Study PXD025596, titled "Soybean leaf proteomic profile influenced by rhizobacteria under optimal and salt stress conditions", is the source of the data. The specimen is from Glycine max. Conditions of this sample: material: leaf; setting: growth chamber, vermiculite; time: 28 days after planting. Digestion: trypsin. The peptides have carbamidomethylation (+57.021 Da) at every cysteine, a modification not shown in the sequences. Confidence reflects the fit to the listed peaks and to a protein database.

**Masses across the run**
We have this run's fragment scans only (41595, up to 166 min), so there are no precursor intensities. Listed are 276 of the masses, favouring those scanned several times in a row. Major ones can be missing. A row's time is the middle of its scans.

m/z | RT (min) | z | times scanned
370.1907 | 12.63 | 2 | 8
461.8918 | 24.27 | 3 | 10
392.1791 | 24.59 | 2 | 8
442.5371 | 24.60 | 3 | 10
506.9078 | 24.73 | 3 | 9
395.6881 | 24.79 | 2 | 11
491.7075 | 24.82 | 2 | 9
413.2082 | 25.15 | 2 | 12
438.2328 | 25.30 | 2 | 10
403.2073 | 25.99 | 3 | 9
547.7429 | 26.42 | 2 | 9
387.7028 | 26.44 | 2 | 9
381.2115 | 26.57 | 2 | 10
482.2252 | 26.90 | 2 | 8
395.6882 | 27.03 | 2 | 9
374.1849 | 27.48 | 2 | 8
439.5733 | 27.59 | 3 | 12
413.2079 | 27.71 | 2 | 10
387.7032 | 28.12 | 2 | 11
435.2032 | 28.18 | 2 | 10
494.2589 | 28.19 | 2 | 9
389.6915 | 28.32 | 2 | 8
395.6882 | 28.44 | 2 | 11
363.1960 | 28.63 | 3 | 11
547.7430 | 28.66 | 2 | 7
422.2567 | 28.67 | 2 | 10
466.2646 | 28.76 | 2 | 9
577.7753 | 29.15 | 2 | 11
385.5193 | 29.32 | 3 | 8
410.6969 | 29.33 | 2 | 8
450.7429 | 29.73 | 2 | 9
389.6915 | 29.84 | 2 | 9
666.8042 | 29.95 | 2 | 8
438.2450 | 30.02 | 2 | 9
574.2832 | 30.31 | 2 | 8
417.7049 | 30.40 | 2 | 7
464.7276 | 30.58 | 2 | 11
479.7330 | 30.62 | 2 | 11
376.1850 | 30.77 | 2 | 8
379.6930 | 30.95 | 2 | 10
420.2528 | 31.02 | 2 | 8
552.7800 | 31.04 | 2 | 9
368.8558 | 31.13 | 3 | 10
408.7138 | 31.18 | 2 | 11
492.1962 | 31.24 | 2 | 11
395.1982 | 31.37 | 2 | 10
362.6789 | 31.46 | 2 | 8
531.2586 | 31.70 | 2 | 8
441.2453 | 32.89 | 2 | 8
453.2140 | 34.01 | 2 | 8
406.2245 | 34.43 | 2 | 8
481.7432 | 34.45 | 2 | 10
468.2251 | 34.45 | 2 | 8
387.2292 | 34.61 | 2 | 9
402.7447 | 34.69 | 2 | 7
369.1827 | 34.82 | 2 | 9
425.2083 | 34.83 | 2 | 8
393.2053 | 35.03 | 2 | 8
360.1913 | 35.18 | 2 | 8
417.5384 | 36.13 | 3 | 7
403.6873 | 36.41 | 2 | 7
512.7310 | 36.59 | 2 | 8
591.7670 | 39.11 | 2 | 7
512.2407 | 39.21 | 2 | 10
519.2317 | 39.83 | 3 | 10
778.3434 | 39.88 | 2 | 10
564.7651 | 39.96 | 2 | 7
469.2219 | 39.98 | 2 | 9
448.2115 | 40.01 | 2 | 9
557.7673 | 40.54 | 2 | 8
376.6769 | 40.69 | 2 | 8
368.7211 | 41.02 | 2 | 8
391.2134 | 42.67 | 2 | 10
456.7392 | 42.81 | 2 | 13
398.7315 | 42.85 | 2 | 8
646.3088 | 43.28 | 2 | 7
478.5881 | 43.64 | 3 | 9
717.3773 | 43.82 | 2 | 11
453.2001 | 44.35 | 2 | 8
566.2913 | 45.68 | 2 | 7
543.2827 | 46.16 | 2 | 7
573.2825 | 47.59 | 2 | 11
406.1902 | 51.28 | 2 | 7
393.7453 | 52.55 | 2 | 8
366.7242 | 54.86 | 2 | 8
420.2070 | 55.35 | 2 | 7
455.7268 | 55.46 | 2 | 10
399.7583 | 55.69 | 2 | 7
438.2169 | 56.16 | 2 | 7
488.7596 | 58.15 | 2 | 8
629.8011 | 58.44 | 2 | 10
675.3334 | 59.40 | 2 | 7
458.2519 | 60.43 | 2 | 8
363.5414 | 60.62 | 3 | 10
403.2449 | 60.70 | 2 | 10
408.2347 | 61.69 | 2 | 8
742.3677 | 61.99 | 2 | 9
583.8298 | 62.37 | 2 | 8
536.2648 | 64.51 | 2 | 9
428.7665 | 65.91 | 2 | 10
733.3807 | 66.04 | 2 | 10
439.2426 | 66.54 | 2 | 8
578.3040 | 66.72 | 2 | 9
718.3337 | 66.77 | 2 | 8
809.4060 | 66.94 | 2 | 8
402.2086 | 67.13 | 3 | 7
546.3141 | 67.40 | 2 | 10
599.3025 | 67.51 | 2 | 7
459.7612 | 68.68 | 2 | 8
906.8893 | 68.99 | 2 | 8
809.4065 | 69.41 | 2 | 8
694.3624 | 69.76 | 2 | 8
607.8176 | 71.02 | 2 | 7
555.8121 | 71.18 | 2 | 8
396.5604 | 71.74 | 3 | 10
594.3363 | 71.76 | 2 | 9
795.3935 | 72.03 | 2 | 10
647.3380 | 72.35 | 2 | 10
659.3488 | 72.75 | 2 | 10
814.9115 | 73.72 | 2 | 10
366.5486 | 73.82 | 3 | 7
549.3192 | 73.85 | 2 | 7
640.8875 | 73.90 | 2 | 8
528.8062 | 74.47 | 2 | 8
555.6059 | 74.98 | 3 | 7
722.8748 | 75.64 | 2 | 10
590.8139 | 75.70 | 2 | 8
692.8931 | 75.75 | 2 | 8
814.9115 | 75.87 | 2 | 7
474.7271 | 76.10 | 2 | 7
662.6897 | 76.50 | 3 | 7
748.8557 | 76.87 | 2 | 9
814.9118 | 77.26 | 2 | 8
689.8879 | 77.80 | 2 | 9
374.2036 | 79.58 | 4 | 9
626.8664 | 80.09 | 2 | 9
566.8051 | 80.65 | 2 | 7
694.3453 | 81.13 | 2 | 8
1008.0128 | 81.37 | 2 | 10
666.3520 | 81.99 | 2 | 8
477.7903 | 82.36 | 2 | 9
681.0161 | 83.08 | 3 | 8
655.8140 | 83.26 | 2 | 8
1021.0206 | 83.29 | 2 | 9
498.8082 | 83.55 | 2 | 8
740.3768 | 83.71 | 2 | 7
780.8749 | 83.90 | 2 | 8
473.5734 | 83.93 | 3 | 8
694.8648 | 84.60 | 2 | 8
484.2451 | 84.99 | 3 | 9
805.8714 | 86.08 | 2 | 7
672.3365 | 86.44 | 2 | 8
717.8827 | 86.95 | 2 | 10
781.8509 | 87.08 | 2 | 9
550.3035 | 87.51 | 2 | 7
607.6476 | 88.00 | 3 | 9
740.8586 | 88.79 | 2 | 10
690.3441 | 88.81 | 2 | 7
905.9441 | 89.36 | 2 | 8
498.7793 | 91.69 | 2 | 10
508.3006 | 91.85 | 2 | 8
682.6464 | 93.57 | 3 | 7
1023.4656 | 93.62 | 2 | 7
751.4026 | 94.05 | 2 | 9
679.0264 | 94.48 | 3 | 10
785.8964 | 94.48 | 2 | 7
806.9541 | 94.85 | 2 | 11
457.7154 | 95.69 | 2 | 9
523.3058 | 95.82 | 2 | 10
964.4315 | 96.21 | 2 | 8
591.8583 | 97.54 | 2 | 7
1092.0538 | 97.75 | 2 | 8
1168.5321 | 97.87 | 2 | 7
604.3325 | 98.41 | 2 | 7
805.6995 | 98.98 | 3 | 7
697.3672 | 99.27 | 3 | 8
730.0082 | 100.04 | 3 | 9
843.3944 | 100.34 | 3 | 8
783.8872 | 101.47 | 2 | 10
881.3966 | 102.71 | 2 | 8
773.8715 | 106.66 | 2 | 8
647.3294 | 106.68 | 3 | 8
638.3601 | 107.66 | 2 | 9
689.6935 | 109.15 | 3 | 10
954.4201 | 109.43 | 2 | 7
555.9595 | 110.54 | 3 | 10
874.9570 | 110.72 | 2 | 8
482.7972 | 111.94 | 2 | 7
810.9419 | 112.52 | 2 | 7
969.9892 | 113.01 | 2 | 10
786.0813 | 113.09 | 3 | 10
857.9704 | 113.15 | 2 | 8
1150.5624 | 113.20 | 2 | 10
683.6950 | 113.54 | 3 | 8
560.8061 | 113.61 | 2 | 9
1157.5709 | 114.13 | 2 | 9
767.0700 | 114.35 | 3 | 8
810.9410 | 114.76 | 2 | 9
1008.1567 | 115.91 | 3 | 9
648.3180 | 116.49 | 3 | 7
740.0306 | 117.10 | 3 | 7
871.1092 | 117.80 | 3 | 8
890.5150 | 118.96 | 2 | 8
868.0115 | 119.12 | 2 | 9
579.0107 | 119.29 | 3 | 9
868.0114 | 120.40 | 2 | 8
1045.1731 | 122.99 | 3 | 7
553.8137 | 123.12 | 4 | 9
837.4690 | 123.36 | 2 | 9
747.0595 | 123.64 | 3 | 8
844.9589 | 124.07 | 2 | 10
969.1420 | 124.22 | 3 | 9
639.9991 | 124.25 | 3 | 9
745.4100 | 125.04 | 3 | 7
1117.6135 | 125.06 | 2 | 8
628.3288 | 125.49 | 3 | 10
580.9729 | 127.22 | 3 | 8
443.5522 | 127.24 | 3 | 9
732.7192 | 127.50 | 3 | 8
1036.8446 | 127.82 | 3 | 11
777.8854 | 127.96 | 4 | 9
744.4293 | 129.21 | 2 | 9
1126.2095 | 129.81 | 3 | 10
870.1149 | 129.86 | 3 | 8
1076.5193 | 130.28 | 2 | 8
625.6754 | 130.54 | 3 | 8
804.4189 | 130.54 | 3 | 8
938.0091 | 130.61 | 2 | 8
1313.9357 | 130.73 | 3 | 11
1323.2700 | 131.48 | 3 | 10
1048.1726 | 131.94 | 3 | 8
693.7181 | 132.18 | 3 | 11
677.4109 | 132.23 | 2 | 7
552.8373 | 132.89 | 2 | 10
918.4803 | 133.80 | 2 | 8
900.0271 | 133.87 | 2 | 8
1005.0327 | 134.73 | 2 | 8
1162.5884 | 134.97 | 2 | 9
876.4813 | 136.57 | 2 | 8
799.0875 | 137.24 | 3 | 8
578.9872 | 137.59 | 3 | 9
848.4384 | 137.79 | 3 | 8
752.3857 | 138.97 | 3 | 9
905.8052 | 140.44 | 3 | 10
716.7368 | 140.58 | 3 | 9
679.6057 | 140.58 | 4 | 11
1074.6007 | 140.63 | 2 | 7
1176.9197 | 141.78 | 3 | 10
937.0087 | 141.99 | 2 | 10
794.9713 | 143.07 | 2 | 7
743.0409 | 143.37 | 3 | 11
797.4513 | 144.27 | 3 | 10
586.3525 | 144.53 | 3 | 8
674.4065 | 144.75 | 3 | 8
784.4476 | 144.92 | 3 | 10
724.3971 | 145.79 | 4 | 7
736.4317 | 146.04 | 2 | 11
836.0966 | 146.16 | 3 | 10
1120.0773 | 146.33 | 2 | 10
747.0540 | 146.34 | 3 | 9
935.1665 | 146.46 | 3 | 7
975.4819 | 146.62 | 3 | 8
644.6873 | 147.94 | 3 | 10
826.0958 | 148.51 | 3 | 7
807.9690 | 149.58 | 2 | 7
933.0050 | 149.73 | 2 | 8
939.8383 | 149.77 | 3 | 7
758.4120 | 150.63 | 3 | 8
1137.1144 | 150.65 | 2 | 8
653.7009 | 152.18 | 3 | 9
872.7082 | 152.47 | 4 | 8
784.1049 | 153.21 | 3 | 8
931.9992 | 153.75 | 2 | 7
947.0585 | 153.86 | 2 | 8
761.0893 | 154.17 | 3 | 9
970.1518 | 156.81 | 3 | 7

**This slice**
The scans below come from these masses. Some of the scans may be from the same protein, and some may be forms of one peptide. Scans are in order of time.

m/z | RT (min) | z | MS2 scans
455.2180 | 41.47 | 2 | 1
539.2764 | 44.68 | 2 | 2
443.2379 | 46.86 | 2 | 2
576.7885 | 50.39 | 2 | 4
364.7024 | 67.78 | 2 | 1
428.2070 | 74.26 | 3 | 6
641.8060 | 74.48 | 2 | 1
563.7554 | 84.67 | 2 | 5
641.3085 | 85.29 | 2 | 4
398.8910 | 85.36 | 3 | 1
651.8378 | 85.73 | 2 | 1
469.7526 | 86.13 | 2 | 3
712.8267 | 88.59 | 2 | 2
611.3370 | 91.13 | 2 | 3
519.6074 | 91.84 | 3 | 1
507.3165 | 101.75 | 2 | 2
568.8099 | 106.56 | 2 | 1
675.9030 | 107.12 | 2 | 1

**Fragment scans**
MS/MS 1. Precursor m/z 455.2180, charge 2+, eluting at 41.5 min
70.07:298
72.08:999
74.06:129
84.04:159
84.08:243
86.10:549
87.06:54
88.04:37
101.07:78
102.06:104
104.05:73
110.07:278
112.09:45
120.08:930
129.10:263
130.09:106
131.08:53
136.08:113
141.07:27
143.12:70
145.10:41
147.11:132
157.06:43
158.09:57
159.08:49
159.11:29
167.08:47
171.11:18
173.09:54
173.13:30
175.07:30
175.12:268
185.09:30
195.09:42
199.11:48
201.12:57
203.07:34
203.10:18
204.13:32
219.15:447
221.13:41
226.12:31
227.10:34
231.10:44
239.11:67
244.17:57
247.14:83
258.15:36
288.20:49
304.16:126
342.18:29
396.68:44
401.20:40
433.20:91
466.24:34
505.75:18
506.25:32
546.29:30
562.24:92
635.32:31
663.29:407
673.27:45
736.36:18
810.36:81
Annotation: 72.08 -> immonium V | 120.08 -> immonium F | 219.15 -> a2 | 663.29 -> y5 | 175.12 -> y1 | 84.04 -> immonium E-18 | 74.06 -> immonium T | 304.16 -> y2 | 102.06 -> immonium E | 562.24 -> y4 | 433.20 -> y3 | 247.14 -> b2 | 810.36 -> y6 | 158.09 -> y1-17 | 112.09 -> immonium R-17 | 396.68 -> y6-18^2 | 231.10 -> int. TE | 203.10 -> int. TE-28
Best candidate: VFTEEER [near certain]

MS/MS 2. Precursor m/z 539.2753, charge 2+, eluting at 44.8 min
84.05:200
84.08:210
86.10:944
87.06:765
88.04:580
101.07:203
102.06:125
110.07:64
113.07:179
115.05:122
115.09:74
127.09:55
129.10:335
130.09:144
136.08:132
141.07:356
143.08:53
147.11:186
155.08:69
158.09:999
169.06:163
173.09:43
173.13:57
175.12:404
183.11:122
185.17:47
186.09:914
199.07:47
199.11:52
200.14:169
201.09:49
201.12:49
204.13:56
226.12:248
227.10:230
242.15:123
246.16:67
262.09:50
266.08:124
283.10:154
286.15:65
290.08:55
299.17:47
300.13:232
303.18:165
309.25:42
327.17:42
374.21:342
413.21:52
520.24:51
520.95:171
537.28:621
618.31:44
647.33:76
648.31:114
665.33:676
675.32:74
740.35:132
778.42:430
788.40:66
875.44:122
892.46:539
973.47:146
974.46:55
Annotation: 158.09 -> a2 | 86.10 -> immonium L/I | 186.09 -> b2 | 87.06 -> a1 | 665.33 -> y5 | 537.28 -> y4 | 892.46 -> y7 | 778.42 -> y6 | 175.12 -> y1 | 374.21 -> y3 | 300.13 -> b3 | 101.07 -> immonium Q | 84.05 -> immonium Q-17 | 303.18 -> y2 | 169.06 -> b2-17 | 283.10 -> b3-17 | 136.08 -> immonium Y | 242.15 -> int. LQ | 875.44 -> y7-17 | 648.31 -> y5-17 | 286.15 -> y2-17 | 413.21 -> b4 | 520.24 -> y4-17 | 299.17 -> int. ANL
Best candidate: NANLQYAQR [near certain]

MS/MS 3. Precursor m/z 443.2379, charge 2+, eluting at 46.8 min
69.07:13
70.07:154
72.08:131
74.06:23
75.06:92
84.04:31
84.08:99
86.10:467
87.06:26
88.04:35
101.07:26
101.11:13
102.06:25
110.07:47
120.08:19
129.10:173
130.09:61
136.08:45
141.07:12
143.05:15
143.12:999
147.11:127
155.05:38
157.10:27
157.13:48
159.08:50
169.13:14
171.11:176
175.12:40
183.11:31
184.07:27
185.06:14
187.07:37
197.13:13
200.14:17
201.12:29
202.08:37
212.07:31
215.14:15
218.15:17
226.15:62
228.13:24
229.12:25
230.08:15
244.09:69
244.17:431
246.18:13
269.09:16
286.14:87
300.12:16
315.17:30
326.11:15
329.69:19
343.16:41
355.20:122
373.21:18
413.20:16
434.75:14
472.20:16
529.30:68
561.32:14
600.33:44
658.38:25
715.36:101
Annotation: 143.12 -> a2 | 86.10 -> immonium L/I | 244.17 -> y2 | 171.11 -> b2 | 129.10 -> y1-18 | 70.07 -> immonium P | 72.08 -> immonium V | 147.11 -> y1 | 355.20 -> y3-18 | 715.36 -> y7 | 84.08 -> immonium K-17 | 286.14 -> b3 | 244.09 -> int. DAG | 529.30 -> y5 | 226.15 -> y2-18 | 130.09 -> y1-17 | 159.08 -> int. DA-28 | 600.33 -> y6 | 343.16 -> int. DAGV | 187.07 -> int. DA | 88.04 -> immonium D | 84.04 -> immonium E-18 | 201.12 -> int. ID-28 | 157.10 -> int. GV | 102.06 -> immonium E | 229.12 -> int. ID | 228.13 -> int. AGV | 373.21 -> y3 | 101.11 -> immonium K
Best candidate: GIDAGVEPK [near certain]

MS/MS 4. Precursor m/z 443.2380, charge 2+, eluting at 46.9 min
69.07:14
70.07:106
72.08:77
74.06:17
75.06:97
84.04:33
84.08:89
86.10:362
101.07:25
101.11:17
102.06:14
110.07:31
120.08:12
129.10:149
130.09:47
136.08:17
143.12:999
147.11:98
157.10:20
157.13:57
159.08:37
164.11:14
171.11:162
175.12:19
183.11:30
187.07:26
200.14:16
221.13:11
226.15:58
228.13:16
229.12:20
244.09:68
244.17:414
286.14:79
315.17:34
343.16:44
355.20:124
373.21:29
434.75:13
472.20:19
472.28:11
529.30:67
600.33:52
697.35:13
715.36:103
The same precursor as scan 3 and at about the same time. Shared peaks include that scan's b2, b3, y1, y2, y3, y5, y6 and y7.
Annotation: 143.12 -> a2 | 244.17 -> y2 | 86.10 -> immonium L/I | 171.11 -> b2 | 129.10 -> y1-18 | 355.20 -> y3-18 | 70.07 -> immonium P | 715.36 -> y7 | 147.11 -> y1 | 84.08 -> immonium K-17 | 286.14 -> b3 | 72.08 -> immonium V | 244.09 -> int. DAG | 529.30 -> y5 | 226.15 -> y2-18 | 600.33 -> y6 | 130.09 -> y1-17 | 343.16 -> int. DAGV | 159.08 -> int. DA-28 | 84.04 -> immonium E-18 | 373.21 -> y3 | 187.07 -> int. DA | 157.10 -> int. GV | 229.12 -> int. ID | 101.11 -> immonium K | 228.13 -> int. AGV | 102.06 -> immonium E | 697.35 -> y7-18 | 472.28 -> y4
Best candidate: GIDAGVEPK [near certain]

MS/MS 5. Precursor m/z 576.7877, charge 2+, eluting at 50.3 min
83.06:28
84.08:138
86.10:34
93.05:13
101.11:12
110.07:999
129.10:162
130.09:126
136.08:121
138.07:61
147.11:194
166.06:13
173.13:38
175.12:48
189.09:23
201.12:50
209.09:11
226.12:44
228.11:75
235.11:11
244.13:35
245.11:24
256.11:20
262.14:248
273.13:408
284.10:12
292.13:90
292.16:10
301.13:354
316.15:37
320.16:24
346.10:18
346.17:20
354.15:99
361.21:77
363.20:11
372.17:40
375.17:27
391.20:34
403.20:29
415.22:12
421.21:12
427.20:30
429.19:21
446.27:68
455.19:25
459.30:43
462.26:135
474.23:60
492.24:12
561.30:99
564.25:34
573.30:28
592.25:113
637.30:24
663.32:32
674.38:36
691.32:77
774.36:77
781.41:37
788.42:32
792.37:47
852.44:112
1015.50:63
Annotation: 110.07 -> immonium H | 273.13 -> a2 | 301.13 -> b2 | 262.14 -> y2 | 147.11 -> y1 | 129.10 -> y1-18 | 84.08 -> immonium K-17 | 462.26 -> y4 | 130.09 -> y1-17 | 136.08 -> immonium Y | 592.25 -> b5 | 852.44 -> y8 | 354.15 -> b3-18 | 292.13 -> int. YAG | 774.36 -> b7-18 | 361.21 -> y3 | 691.32 -> b6 | 1015.50 -> y9 | 201.12 -> int. VT | 792.37 -> b7 | 372.17 -> b3 | 173.13 -> int. VT-28 | 781.41 -> y7 | 316.15 -> int. TVD | 244.13 -> y2-18 | 391.20 -> int. AGYV | 564.25 -> a5 | 663.32 -> a6 | 455.19 -> int. YAGY | 245.11 -> y2-17 | 320.16 -> int. GYV | 429.19 -> b4 | 101.11 -> immonium K | 421.21 -> int. GYVT | 415.22 -> int. VTVD | 235.11 -> int. YA
Best candidate: HYAGYVTVDK [near certain]

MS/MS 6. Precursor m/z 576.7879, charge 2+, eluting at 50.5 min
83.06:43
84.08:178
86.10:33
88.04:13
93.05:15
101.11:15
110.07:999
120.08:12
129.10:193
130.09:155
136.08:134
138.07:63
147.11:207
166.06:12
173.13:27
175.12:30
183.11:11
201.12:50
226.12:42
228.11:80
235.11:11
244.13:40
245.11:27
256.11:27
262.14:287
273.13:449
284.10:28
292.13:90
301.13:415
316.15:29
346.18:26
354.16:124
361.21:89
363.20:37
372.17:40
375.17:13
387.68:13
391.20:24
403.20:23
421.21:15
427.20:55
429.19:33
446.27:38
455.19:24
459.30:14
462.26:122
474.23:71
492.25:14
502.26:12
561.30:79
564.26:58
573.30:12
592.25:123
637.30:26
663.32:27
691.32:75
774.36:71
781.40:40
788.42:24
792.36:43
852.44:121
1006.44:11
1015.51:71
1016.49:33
The same precursor as scan 5 and at about the same time. Recurring here: scan 5's b7, y1, y2, y3, y4, y7, y8 and y9.
Annotation: 110.07 -> immonium H | 273.13 -> a2 | 301.13 -> b2 | 262.14 -> y2 | 147.11 -> y1 | 129.10 -> y1-18 | 84.08 -> immonium K-17 | 130.09 -> y1-17 | 136.08 -> immonium Y | 354.16 -> b3-18 | 592.25 -> b5 | 462.26 -> y4 | 852.44 -> y8 | 292.13 -> int. YAG | 361.21 -> y3 | 691.32 -> b6 | 774.36 -> b7-18 | 1015.51 -> y9 | 564.26 -> a5 | 201.12 -> int. VT | 792.36 -> b7 | 781.40 -> y7 | 372.17 -> b3 | 244.13 -> y2-18 | 429.19 -> b4 | 316.15 -> int. TVD | 173.13 -> int. VT-28 | 245.11 -> y2-17 | 455.19 -> int. YAGY | 391.20 -> int. AGYV | 101.11 -> immonium K | 421.21 -> int. GYVT | 387.68 -> b7-18^2 | 88.04 -> immonium D | 235.11 -> int. YA | 183.11 -> int. VT-18
Best candidate: HYAGYVTVDK [near certain]

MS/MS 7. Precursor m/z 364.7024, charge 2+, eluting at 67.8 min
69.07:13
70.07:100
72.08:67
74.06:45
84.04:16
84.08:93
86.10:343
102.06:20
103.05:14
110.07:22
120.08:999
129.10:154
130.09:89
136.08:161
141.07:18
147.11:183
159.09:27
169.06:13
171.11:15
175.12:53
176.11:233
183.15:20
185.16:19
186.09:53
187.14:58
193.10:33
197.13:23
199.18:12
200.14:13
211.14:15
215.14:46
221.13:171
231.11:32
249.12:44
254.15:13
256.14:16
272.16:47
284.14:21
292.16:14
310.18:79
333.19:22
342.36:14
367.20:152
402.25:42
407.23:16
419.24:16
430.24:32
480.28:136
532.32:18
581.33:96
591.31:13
Annotation: none
Best candidate: unknown

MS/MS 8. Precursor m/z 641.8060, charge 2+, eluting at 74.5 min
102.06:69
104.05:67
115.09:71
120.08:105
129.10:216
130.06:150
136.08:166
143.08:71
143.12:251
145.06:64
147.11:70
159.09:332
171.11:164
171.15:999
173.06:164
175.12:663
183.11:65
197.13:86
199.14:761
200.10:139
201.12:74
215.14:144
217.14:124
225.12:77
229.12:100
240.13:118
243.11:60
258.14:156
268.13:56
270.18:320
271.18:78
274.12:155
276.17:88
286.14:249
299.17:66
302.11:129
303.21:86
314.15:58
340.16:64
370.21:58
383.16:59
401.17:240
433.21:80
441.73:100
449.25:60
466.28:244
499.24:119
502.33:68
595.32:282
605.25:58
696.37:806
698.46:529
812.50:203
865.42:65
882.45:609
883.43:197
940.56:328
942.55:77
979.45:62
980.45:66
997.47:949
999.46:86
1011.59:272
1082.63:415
Annotation: 997.47 -> y7 | 696.37 -> y5 | 175.12 -> y1 | 882.45 -> y6 | 159.09 -> immonium W | 595.32 -> y4 | 143.12 -> int. GI-28 | 286.14 -> b3 | 466.28 -> y3 | 401.17 -> b4 | 136.08 -> immonium Y | 173.06 -> b2 | 171.11 -> int. GI | 258.14 -> a3 | 274.12 -> int. DW-28 | 302.11 -> int. DW | 499.24 -> y7^2 | 229.12 -> int. ID | 441.73 -> y6^2 | 303.21 -> y2 | 433.21 -> y6-17^2 | 201.12 -> int. ID-28 | 102.06 -> immonium E | 980.45 -> y7-17 | 865.42 -> y6-17 | 145.06 -> a2 | 449.25 -> y3-17 | 383.16 -> b4-18 | 268.13 -> b3-18
Best candidate: DGIDWTEYKR [near certain]
Probably mixed in: VVAAGANPVLITR, charge 2, m/z 640.89; its peaks: 199.14 -> b2 | 270.18 -> b3 | 276.17 -> y2 | 502.33 -> y4 | 698.46 -> y6 | 812.50 -> y7 | 940.56 -> y9 | 1011.59 -> y10 | 1082.63 -> y11

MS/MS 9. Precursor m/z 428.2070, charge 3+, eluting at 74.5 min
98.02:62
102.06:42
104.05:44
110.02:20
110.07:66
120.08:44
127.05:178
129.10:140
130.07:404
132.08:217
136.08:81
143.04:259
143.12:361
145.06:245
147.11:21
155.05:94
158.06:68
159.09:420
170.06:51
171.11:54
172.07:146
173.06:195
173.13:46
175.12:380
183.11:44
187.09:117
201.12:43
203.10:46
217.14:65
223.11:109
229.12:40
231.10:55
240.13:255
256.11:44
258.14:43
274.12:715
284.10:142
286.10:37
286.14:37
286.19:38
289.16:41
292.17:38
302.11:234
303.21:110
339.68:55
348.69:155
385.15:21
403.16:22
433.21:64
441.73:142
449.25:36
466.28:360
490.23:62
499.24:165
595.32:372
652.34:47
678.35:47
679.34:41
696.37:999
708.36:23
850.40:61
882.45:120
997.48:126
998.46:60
Same neutral mass as scan 8, in a different charge state and at about the same time. Shared peaks include that scan's y2, y3, y4, y5, y6, y6^2, y7 and y7^2.
Annotation: 696.37 -> y5 | 274.12 -> int. DW-28 | 159.09 -> immonium W | 175.12 -> y1 | 595.32 -> y4 | 143.12 -> int. GI-28 | 466.28 -> y3 | 145.06 -> a2 | 302.11 -> int. DW | 173.06 -> b2 | 499.24 -> y7^2 | 348.69 -> y5^2 | 441.73 -> y6^2 | 997.48 -> y7 | 882.45 -> y6 | 303.21 -> y2 | 155.05 -> b2-18 | 136.08 -> immonium Y | 433.21 -> y6-17^2 | 490.23 -> y7-18^2 | 231.10 -> int. TE | 339.68 -> y5-18^2 | 171.11 -> int. GI | 678.35 -> y5-18 | 203.10 -> int. TE-28 | 201.12 -> int. ID-28 | 258.14 -> a3 | 102.06 -> immonium E | 289.16 -> y4-18^2 | 679.34 -> y5-17 | 229.12 -> int. ID | 286.19 -> y2-17 | 292.17 -> int. YK | 286.14 -> b3 | 449.25 -> y3-17 | 403.16 -> int. DWT | 385.15 -> int. DWT-18
Best candidate: DGIDWTEYKR [near certain]

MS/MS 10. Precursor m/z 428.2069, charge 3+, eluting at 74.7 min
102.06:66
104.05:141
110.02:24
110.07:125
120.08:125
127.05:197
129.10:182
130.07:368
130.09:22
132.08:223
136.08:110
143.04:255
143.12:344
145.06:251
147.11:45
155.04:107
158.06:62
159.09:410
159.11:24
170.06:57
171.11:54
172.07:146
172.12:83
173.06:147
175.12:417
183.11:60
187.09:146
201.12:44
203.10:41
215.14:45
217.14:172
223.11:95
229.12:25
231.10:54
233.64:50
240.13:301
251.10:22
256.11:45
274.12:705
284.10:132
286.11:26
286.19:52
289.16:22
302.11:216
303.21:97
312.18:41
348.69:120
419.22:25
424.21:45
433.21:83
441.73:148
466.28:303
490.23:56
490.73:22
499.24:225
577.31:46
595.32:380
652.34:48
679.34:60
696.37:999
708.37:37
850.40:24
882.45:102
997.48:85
The same precursor as scan 9 and at about the same time. Recurring here: that scan's y3, y4, y5, y5^2, y6, y6^2, y7 and y7^2.
Annotation: 696.37 -> y5 | 274.12 -> int. DW-28 | 175.12 -> y1 | 159.09 -> immonium W | 595.32 -> y4 | 143.12 -> int. GI-28 | 466.28 -> y3 | 145.06 -> a2 | 499.24 -> y7^2 | 302.11 -> int. DW | 441.73 -> y6^2 | 173.06 -> b2 | 348.69 -> y5^2 | 136.08 -> immonium Y | 155.04 -> b2-18 | 882.45 -> y6 | 303.21 -> y2 | 997.48 -> y7 | 433.21 -> y6-17^2 | 102.06 -> immonium E | 679.34 -> y5-17 | 490.23 -> y7-18^2 | 171.11 -> int. GI | 231.10 -> int. TE | 286.19 -> y2-17 | 233.64 -> y3^2 | 577.31 -> y4-18 | 201.12 -> int. ID-28 | 203.10 -> int. TE-28 | 229.12 -> int. ID | 289.16 -> y4-18^2 | 490.73 -> y7-17^2
Best candidate: DGIDWTEYKR [near certain]

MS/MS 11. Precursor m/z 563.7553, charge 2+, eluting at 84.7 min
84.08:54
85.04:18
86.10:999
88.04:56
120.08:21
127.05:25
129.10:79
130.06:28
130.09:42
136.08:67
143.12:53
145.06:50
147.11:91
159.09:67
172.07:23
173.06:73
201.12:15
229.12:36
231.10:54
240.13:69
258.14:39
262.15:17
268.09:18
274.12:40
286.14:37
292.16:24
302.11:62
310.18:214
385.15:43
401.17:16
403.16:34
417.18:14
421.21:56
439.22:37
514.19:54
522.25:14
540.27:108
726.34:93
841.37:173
Relative to scan 8, this peptide measures about 156.10 Da lighter. Recurring here: scan 8's b2, b3 and b4. Shifted by that mass: that scan's y2 to 147.11 (y1 here), y3 to 310.18 (y2 here), y4 to 439.22 (y3 here), y5 to 540.27 (y4 here), y6 to 726.34 (y5 here).
Annotation: 86.10 -> immonium L/I | 310.18 -> y2 | 841.37 -> y6 | 540.27 -> y4 | 726.34 -> y5 | 147.11 -> y1 | 129.10 -> y1-18 | 173.06 -> b2 | 136.08 -> immonium Y | 159.09 -> immonium W | 302.11 -> int. DW | 88.04 -> a1 | 421.21 -> y3-18 | 84.08 -> immonium K-17 | 231.10 -> int. TE | 145.06 -> a2 | 385.15 -> int. DWT-18 | 130.09 -> y1-17 | 274.12 -> int. DW-28 | 258.14 -> a3 | 439.22 -> y3 | 286.14 -> b3 | 229.12 -> int. ID | 403.16 -> int. DWT | 292.16 -> y2-18 | 401.17 -> b4 | 201.12 -> int. ID-28 | 417.18 -> int. WTE | 522.25 -> y4-18
Best candidate: DGIDWTEYK [near certain]

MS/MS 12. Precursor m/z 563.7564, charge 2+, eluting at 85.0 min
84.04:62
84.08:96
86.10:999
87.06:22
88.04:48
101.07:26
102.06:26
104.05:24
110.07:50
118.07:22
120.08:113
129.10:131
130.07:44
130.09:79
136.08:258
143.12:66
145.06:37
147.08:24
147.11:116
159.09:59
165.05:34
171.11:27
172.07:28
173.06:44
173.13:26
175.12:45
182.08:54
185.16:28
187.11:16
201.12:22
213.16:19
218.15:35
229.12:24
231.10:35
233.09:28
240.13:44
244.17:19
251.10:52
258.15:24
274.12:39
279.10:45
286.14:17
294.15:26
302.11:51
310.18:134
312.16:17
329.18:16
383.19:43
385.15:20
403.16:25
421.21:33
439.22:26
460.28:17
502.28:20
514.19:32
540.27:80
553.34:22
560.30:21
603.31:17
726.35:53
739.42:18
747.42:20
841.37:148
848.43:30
Same precursor as scan 11 and at about the same time. The peaks in common include that scan's b2, b3, y1, y2, y3, y4, y5 and y6.
Annotation: 86.10 -> immonium L/I | 136.08 -> immonium Y | 841.37 -> y6 | 310.18 -> y2 | 129.10 -> y1-18 | 147.11 -> y1 | 84.08 -> immonium K-17 | 540.27 -> y4 | 130.09 -> y1-17 | 143.12 -> int. GI-28 | 84.04 -> immonium E-18 | 159.09 -> immonium W | 726.35 -> y5 | 302.11 -> int. DW | 88.04 -> a1 | 173.06 -> b2 | 274.12 -> int. DW-28 | 145.06 -> a2 | 231.10 -> int. TE | 421.21 -> y3-18 | 171.11 -> int. GI | 439.22 -> y3 | 102.06 -> immonium E | 403.16 -> int. DWT | 258.15 -> a3 | 229.12 -> int. ID | 201.12 -> int. ID-28 | 385.15 -> int. DWT-18 | 286.14 -> b3
Best candidate: DGIDWTEYK [near certain]

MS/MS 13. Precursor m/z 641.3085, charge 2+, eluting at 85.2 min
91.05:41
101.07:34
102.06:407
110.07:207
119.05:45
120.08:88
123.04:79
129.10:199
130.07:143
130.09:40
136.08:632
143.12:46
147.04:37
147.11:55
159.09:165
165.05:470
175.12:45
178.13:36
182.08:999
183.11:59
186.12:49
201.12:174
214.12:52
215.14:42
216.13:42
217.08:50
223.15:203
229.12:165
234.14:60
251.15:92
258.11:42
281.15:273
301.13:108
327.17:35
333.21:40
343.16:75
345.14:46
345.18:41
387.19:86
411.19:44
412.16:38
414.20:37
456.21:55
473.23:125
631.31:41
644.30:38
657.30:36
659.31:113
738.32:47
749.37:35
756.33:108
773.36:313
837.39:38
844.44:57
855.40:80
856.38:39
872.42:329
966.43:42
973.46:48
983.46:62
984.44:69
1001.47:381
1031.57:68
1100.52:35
Annotation: 182.08 -> y1 | 136.08 -> immonium Y | 102.06 -> immonium E | 1001.47 -> b8 | 872.42 -> b7 | 773.36 -> b6 | 281.15 -> y2 | 201.12 -> int. VE-28 | 159.09 -> immonium W | 229.12 -> int. VE | 473.23 -> b4 | 659.31 -> b5 | 756.33 -> b6-17 | 301.13 -> int. WN | 387.19 -> b6^2 | 855.40 -> b7-17 | 343.16 -> int. NVE | 984.44 -> b8-17 | 983.46 -> b8-18 | 456.21 -> b4-17 | 214.12 -> int. NV | 217.08 -> int. SE | 186.12 -> int. NV-28 | 345.14 -> int. SEQ | 258.11 -> int. EQ | 216.13 -> b2 | 345.18 -> b3 | 327.17 -> b3-18 | 101.07 -> immonium Q
Best candidate: KSEQWNVEVY [near certain]

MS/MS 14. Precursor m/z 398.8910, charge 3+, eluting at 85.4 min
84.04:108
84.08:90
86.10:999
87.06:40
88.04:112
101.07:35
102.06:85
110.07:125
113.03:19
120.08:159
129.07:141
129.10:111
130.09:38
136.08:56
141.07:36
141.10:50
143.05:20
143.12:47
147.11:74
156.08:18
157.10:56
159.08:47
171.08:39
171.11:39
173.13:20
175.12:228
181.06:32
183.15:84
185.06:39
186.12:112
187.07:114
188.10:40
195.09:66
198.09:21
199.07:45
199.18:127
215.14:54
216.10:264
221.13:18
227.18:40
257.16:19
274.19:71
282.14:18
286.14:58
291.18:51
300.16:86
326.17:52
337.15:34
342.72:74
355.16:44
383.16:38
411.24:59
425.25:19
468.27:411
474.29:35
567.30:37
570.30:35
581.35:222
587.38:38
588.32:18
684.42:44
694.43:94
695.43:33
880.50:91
Annotation: 86.10 -> immonium L/I | 468.27 -> y4 | 216.10 -> b2 | 175.12 -> y1 | 581.35 -> y5 | 199.18 -> int. LL-28 | 110.07 -> immonium H | 187.07 -> int. GE | 129.10 -> int. VG-28 | 84.04 -> immonium E-18 | 694.43 -> y6 | 880.50 -> y8 | 300.16 -> int. GEL | 102.06 -> immonium E | 274.19 -> y2 | 195.09 -> int. GH | 411.24 -> y3 | 286.14 -> int. VGE | 157.10 -> int. VG | 291.18 -> y5^2 | 159.08 -> int. GE-28 | 143.12 -> int. LG-28 | 199.07 -> b2-17 | 355.16 -> b4-17 | 87.06 -> immonium N | 227.18 -> int. LL | 188.10 -> a2 | 171.11 -> int. LG | 198.09 -> b2-18 | 257.16 -> y2-17 | 282.14 -> int. GEL-18
Best candidate: TNVGELLGHVR [near certain]

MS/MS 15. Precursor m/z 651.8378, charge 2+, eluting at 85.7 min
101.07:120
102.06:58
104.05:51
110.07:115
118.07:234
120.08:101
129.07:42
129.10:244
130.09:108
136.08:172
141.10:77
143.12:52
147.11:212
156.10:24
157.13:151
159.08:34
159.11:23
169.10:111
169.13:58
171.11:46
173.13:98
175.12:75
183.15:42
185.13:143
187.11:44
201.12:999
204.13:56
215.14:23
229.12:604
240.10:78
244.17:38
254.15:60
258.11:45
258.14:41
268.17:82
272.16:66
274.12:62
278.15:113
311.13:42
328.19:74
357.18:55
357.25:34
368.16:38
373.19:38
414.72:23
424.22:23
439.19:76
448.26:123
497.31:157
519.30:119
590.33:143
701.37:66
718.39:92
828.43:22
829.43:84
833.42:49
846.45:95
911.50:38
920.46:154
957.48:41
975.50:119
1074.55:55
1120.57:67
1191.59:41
Annotation: 201.12 -> a2 | 229.12 -> b2 | 129.10 -> y1-18 | 147.11 -> y1 | 590.33 -> y6 | 448.26 -> y4 | 101.07 -> immonium Q | 975.50 -> y9 | 519.30 -> y5 | 278.15 -> y2 | 130.09 -> y1-17 | 846.45 -> y8 | 718.39 -> y7 | 829.43 -> y8-17 | 240.10 -> int. EQ-18 | 328.19 -> b3 | 701.37 -> y7-17 | 102.06 -> immonium E | 1074.55 -> y10 | 357.18 -> int. VEQ | 143.12 -> int. GL-28 | 104.05 -> immonium M | 171.11 -> int. GL | 258.11 -> int. EQ | 129.07 -> int. AG | 957.48 -> y9-18 | 373.19 -> int. AGLM
Best candidate: DIVEQQAAGLMK [near certain]

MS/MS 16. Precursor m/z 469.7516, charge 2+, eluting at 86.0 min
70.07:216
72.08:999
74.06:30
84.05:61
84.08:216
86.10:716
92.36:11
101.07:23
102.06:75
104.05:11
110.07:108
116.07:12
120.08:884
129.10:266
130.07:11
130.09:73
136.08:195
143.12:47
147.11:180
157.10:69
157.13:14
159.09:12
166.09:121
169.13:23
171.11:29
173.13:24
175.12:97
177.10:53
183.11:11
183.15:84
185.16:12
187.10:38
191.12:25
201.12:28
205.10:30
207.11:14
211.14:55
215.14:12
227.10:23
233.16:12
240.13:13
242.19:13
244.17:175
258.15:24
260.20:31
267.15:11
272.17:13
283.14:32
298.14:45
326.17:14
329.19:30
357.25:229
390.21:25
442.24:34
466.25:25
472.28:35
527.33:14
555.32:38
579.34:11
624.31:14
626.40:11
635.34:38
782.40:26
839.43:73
Annotation: 72.08 -> immonium V | 120.08 -> immonium F | 86.10 -> immonium L/I | 129.10 -> a2 | 357.25 -> y3 | 70.07 -> immonium P | 84.08 -> immonium K-17 | 136.08 -> immonium Y | 147.11 -> y1 | 183.15 -> int. PI-28 | 130.09 -> y1-17 | 839.43 -> y7 | 157.10 -> b2 | 211.14 -> int. PI | 177.10 -> int. GF-28 | 635.34 -> y5 | 472.28 -> y4 | 260.20 -> y2 | 205.10 -> int. GF | 782.40 -> y6 | 326.17 -> int. DPI | 242.19 -> y2-18
Best candidate: VGFYDPIK [near certain]

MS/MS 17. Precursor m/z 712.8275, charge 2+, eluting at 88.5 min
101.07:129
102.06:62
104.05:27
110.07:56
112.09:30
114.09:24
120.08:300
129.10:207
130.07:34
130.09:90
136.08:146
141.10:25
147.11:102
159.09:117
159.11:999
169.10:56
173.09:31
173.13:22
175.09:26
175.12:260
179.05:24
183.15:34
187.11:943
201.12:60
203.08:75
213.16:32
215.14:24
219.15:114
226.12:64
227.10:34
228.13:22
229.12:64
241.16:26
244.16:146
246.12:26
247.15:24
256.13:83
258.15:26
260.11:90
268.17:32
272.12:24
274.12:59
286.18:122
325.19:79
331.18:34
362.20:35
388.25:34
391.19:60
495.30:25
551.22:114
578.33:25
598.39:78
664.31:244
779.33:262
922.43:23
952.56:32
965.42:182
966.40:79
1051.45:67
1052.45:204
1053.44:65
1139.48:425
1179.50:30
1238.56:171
Annotation: 159.11 -> a2 | 187.11 -> b2 | 1139.48 -> y9 | 779.33 -> y6 | 175.12 -> y1 | 664.31 -> y5 | 1052.45 -> y8 | 965.42 -> y7 | 1238.56 -> y10 | 286.18 -> b3 | 159.09 -> immonium W | 551.22 -> y4 | 229.12 -> int. DL | 391.19 -> y3 | 201.12 -> int. DL-28 | 274.12 -> int. SW | 169.10 -> b2-18 | 268.17 -> b3-18 | 112.09 -> immonium R-17 | 246.12 -> int. SW-28
Best candidate: SVVSSWDLCTDR [near certain]

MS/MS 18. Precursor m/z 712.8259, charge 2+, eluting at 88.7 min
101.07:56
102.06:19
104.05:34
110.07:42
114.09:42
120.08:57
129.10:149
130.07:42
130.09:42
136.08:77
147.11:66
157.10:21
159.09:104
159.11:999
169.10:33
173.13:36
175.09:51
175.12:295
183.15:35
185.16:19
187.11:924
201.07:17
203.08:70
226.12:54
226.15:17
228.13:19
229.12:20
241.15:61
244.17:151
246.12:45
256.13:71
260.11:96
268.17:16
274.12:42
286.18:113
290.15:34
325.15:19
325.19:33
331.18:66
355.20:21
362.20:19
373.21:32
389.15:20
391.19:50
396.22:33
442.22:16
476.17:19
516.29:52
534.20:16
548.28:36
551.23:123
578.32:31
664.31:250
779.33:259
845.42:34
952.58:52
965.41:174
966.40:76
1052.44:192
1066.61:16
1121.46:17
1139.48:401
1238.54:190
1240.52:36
Same precursor as scan 17 and at about the same time. The peaks in common include that scan's y3, y4, y5, y6, y7, y8, y9 and y10.
Annotation: 159.11 -> a2 | 187.11 -> b2 | 1139.48 -> y9 | 175.12 -> y1 | 779.33 -> y6 | 664.31 -> y5 | 1052.44 -> y8 | 1238.54 -> y10 | 965.41 -> y7 | 551.23 -> y4 | 286.18 -> b3 | 159.09 -> immonium W | 391.19 -> y3 | 246.12 -> int. SW-28 | 274.12 -> int. SW | 290.15 -> y2 | 169.10 -> b2-18 | 373.21 -> b4 | 355.20 -> b4-18 | 389.15 -> int. SWD | 229.12 -> int. DL | 476.17 -> int. SSWD | 1121.46 -> y9-18 | 268.17 -> b3-18 | 534.20 -> y4-17
Best candidate: SVVSSWDLCTDR [near certain]

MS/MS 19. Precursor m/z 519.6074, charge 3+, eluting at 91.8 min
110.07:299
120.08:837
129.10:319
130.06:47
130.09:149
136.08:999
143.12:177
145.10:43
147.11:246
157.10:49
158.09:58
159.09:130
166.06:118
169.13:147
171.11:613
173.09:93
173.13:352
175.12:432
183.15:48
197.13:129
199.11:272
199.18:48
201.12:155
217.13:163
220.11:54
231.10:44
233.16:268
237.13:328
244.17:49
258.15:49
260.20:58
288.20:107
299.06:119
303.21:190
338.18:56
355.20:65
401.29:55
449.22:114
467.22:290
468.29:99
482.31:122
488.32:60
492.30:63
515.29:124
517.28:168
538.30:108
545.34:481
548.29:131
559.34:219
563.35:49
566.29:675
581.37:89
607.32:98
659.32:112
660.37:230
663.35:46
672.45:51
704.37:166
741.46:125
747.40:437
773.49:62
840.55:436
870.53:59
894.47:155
Annotation: 120.08 -> immonium F | 566.29 -> b5 | 545.34 -> y5 | 747.40 -> y7 | 175.12 -> y1 | 237.13 -> b2 | 110.07 -> immonium H | 467.22 -> b4 | 660.37 -> y6 | 894.47 -> y8 | 548.29 -> b5-18 | 449.22 -> b4-18 | 288.20 -> y2 | 488.32 -> y4 | 158.09 -> y1-17 | 338.18 -> b3 | 401.29 -> y3 | 258.15 -> int. GSI | 663.35 -> b6
Best candidate: VHTEVPFSDGSILR [near certain]

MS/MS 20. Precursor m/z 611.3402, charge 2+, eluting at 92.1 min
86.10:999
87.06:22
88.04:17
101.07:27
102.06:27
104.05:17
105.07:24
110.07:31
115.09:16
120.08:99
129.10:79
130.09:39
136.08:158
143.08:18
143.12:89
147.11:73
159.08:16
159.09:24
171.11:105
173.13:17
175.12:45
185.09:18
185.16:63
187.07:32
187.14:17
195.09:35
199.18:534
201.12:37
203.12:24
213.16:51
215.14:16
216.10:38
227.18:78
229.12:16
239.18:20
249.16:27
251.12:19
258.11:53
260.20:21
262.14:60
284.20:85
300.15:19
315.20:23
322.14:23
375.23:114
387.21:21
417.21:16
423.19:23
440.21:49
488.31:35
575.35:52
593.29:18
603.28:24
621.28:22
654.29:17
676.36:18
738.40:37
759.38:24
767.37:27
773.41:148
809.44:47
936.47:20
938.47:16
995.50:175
Annotation: 86.10 -> immonium L/I | 199.18 -> a2 | 995.50 -> y9 | 136.08 -> immonium Y | 375.23 -> y3 | 171.11 -> int. IG | 143.12 -> int. IG-28 | 284.20 -> b3 | 129.10 -> y1-18 | 227.18 -> b2 | 147.11 -> y1 | 262.14 -> y2 | 258.11 -> int. GEA | 575.35 -> y5 | 809.44 -> y7 | 130.09 -> y1-17 | 201.12 -> int. SI | 738.40 -> y6 | 488.31 -> y4 | 187.07 -> int. GE | 102.06 -> immonium E | 322.14 -> int. AYS | 300.15 -> int. IGE | 88.04 -> immonium D | 173.13 -> int. SI-28 | 938.47 -> y8 | 229.12 -> int. ID | 159.08 -> int. GE-28
Best candidate: LIGEAYSIIDK [near certain]

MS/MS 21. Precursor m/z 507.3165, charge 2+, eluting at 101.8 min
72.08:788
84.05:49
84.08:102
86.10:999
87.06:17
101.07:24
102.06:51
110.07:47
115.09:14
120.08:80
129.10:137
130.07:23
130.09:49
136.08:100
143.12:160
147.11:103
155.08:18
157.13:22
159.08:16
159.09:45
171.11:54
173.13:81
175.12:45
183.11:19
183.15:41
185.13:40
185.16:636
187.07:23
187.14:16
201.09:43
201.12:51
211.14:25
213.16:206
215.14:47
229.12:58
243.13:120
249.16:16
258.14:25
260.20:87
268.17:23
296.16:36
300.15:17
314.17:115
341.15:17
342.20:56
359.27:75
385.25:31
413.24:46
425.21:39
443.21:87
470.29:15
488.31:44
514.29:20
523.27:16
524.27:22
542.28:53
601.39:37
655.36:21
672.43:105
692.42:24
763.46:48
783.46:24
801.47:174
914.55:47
Annotation: 86.10 -> immonium L/I | 72.08 -> immonium V | 185.16 -> a2 | 213.16 -> b2 | 801.47 -> y7 | 129.10 -> y1-18 | 243.13 -> int. LE | 314.17 -> int. LEA | 672.43 -> y6 | 147.11 -> y1 | 84.08 -> immonium K-17 | 260.20 -> y2 | 443.21 -> int. EALE | 359.27 -> y3 | 229.12 -> int. EV | 342.20 -> b3 | 201.12 -> int. EV-28 | 102.06 -> immonium E | 130.09 -> y1-17 | 84.05 -> immonium E-18 | 215.14 -> int. LE-28 | 914.55 -> y8 | 413.24 -> b4 | 488.31 -> y4 | 201.09 -> int. EA | 185.13 -> int. AL | 601.39 -> y5 | 296.16 -> int. LEA-18 | 783.46 -> y7-18 | 157.13 -> int. AL-28 | 470.29 -> y4-18
Best candidate: VLEALEVLK [near certain]

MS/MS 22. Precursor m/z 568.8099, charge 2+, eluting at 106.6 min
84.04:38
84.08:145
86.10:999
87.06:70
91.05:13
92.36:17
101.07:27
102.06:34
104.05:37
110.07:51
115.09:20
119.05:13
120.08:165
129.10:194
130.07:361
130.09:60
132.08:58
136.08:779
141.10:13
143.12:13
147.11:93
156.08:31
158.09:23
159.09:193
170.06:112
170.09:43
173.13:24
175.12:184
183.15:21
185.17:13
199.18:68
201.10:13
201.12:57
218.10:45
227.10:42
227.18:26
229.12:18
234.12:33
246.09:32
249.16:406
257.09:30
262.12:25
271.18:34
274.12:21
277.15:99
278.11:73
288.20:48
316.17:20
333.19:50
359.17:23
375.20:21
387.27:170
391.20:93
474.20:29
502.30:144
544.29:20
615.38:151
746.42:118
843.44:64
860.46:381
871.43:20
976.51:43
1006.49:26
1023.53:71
Annotation: 86.10 -> immonium L/I | 136.08 -> immonium Y | 249.16 -> a2 | 860.46 -> y7 | 175.12 -> y1 | 387.27 -> y3 | 615.38 -> y5 | 502.30 -> y4 | 746.42 -> y6 | 277.15 -> b2 | 391.20 -> b3 | 278.11 -> int. YN | 1023.53 -> y8 | 87.06 -> immonium N | 843.44 -> y7-17 | 201.12 -> int. ID-28 | 288.20 -> y2 | 218.10 -> int. NM-28 | 104.05 -> immonium M | 271.18 -> y2-17 | 246.09 -> int. NM | 474.20 -> int. NMID | 359.17 -> int. NMI | 158.09 -> y1-17 | 229.12 -> int. ID
Best candidate: LYNMIDVLR [near certain]

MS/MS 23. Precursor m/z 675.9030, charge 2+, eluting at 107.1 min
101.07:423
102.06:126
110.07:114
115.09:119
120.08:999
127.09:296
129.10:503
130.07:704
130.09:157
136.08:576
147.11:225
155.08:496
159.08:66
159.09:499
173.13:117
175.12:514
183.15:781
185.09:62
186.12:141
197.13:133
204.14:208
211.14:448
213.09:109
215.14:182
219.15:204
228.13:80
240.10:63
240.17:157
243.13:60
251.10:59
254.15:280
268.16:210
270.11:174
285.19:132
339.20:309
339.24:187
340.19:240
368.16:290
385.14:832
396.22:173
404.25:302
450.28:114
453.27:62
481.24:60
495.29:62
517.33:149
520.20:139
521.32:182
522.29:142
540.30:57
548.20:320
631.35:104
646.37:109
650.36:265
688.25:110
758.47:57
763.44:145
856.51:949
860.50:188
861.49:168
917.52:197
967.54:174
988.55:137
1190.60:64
Annotation: 856.51 -> y8 | 129.10 -> a2 | 101.07 -> immonium Q | 404.25 -> y4 | 254.15 -> b3 | 147.11 -> y1 | 204.14 -> y2 | 967.54 -> y9-17 | 130.09 -> y1-17 | 517.33 -> y5 | 186.12 -> y2-18 | 102.06 -> immonium E | 646.37 -> y6 | 495.29 -> b5
Best candidate: VGPLQPLEISLGK [near certain]

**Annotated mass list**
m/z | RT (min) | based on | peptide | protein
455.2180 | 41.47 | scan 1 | VFTEEER | Protein translocase subunit SecA (A0A0R0HSV6)
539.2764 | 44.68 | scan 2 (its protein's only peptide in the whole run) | NANLQYAQR | glucan endo-1,3-beta-D-glucosidase (K7KIP5) (rests on one peptide)
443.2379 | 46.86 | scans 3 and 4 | GIDAGVEPK | Carboxypeptidase (A0A0R0FVK4)
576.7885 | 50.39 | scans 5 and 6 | HYAGYVTVDK | Carboxypeptidase (A0A0R0FVK4)
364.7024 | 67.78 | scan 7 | unknown | -
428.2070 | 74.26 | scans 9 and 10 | DGIDWTEYKR | Ferredoxin--NADP reductase, chloroplastic (A0A0R4J5K2)
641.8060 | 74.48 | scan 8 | DGIDWTEYKR | Ferredoxin--NADP reductase, chloroplastic (A0A0R4J5K2)
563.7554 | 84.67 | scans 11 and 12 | DGIDWTEYK | Ferredoxin--NADP reductase, chloroplastic (A0A0R4J5K2)
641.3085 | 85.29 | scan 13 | KSEQWNVEVY | Ferredoxin--NADP reductase, chloroplastic (A0A0R4J5K2)
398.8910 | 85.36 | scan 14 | TNVGELLGHVR | glutamine--tRNA ligase (I1NFK8)
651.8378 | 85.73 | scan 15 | DIVEQQAAGLMK | Protein translocase subunit SecA (A0A0R0HSV6)
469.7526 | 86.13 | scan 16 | VGFYDPIK | rps16
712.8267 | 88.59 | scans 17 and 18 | SVVSSWDLCTDR | Carboxypeptidase (A0A0R0FVK4)
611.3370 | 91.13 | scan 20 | LIGEAYSIIDK | Small ribosomal subunit protein bS20c (C6SV60)
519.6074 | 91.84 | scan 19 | VHTEVPFSDGSILR | glutamine--tRNA ligase (I1NFK8)
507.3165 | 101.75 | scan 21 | VLEALEVLK | Small ribosomal subunit protein bS20c (C6SV60)
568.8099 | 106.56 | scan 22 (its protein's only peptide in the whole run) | LYNMIDVLR | 4-hydroxy-tetrahydrodipicolinate reductase (I1KHZ8) (rests on one peptide)
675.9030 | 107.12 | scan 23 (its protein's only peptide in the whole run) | VGPLQPLEISLGK | Plastid lipid-associated protein/fibrillin conserved domain-containing protein (I1K5F3) (rests on one peptide)

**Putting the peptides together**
- Scans 1 and 15: 2 peptides of Protein translocase subunit SecA (LOC100803415, A0A0R0HSV6). These scans cover residues 675-681 and 887-898 of its 1012 residues.
- Scans 3, 4, 5, 6, 17 and 18: 3 peptides of Carboxypeptidase (LOC100792057, A0A0R0FVK4). These scans cover residues 47-56, 200-208 and 379-390 of its 498 residues.
- Scans 8, 9, 10, 11, 12 and 13: 3 peptides of Ferredoxin--NADP reductase, chloroplastic (LOC100793840, A0A0R4J5K2). These scans cover residues 340-349 and 353-362 of its 362 residues.
- Scans 14 and 19: 2 peptides of glutamine--tRNA ligase (GLYMA_20G117100, I1NFK8). These scans cover residues 151-161 and 239-252 of its 748 residues.
- Scans 20 and 21: 2 peptides of Small ribosomal subunit protein bS20c (LOC100499656, C6SV60). These scans cover residues 105-113 and 129-139 of its 180 residues.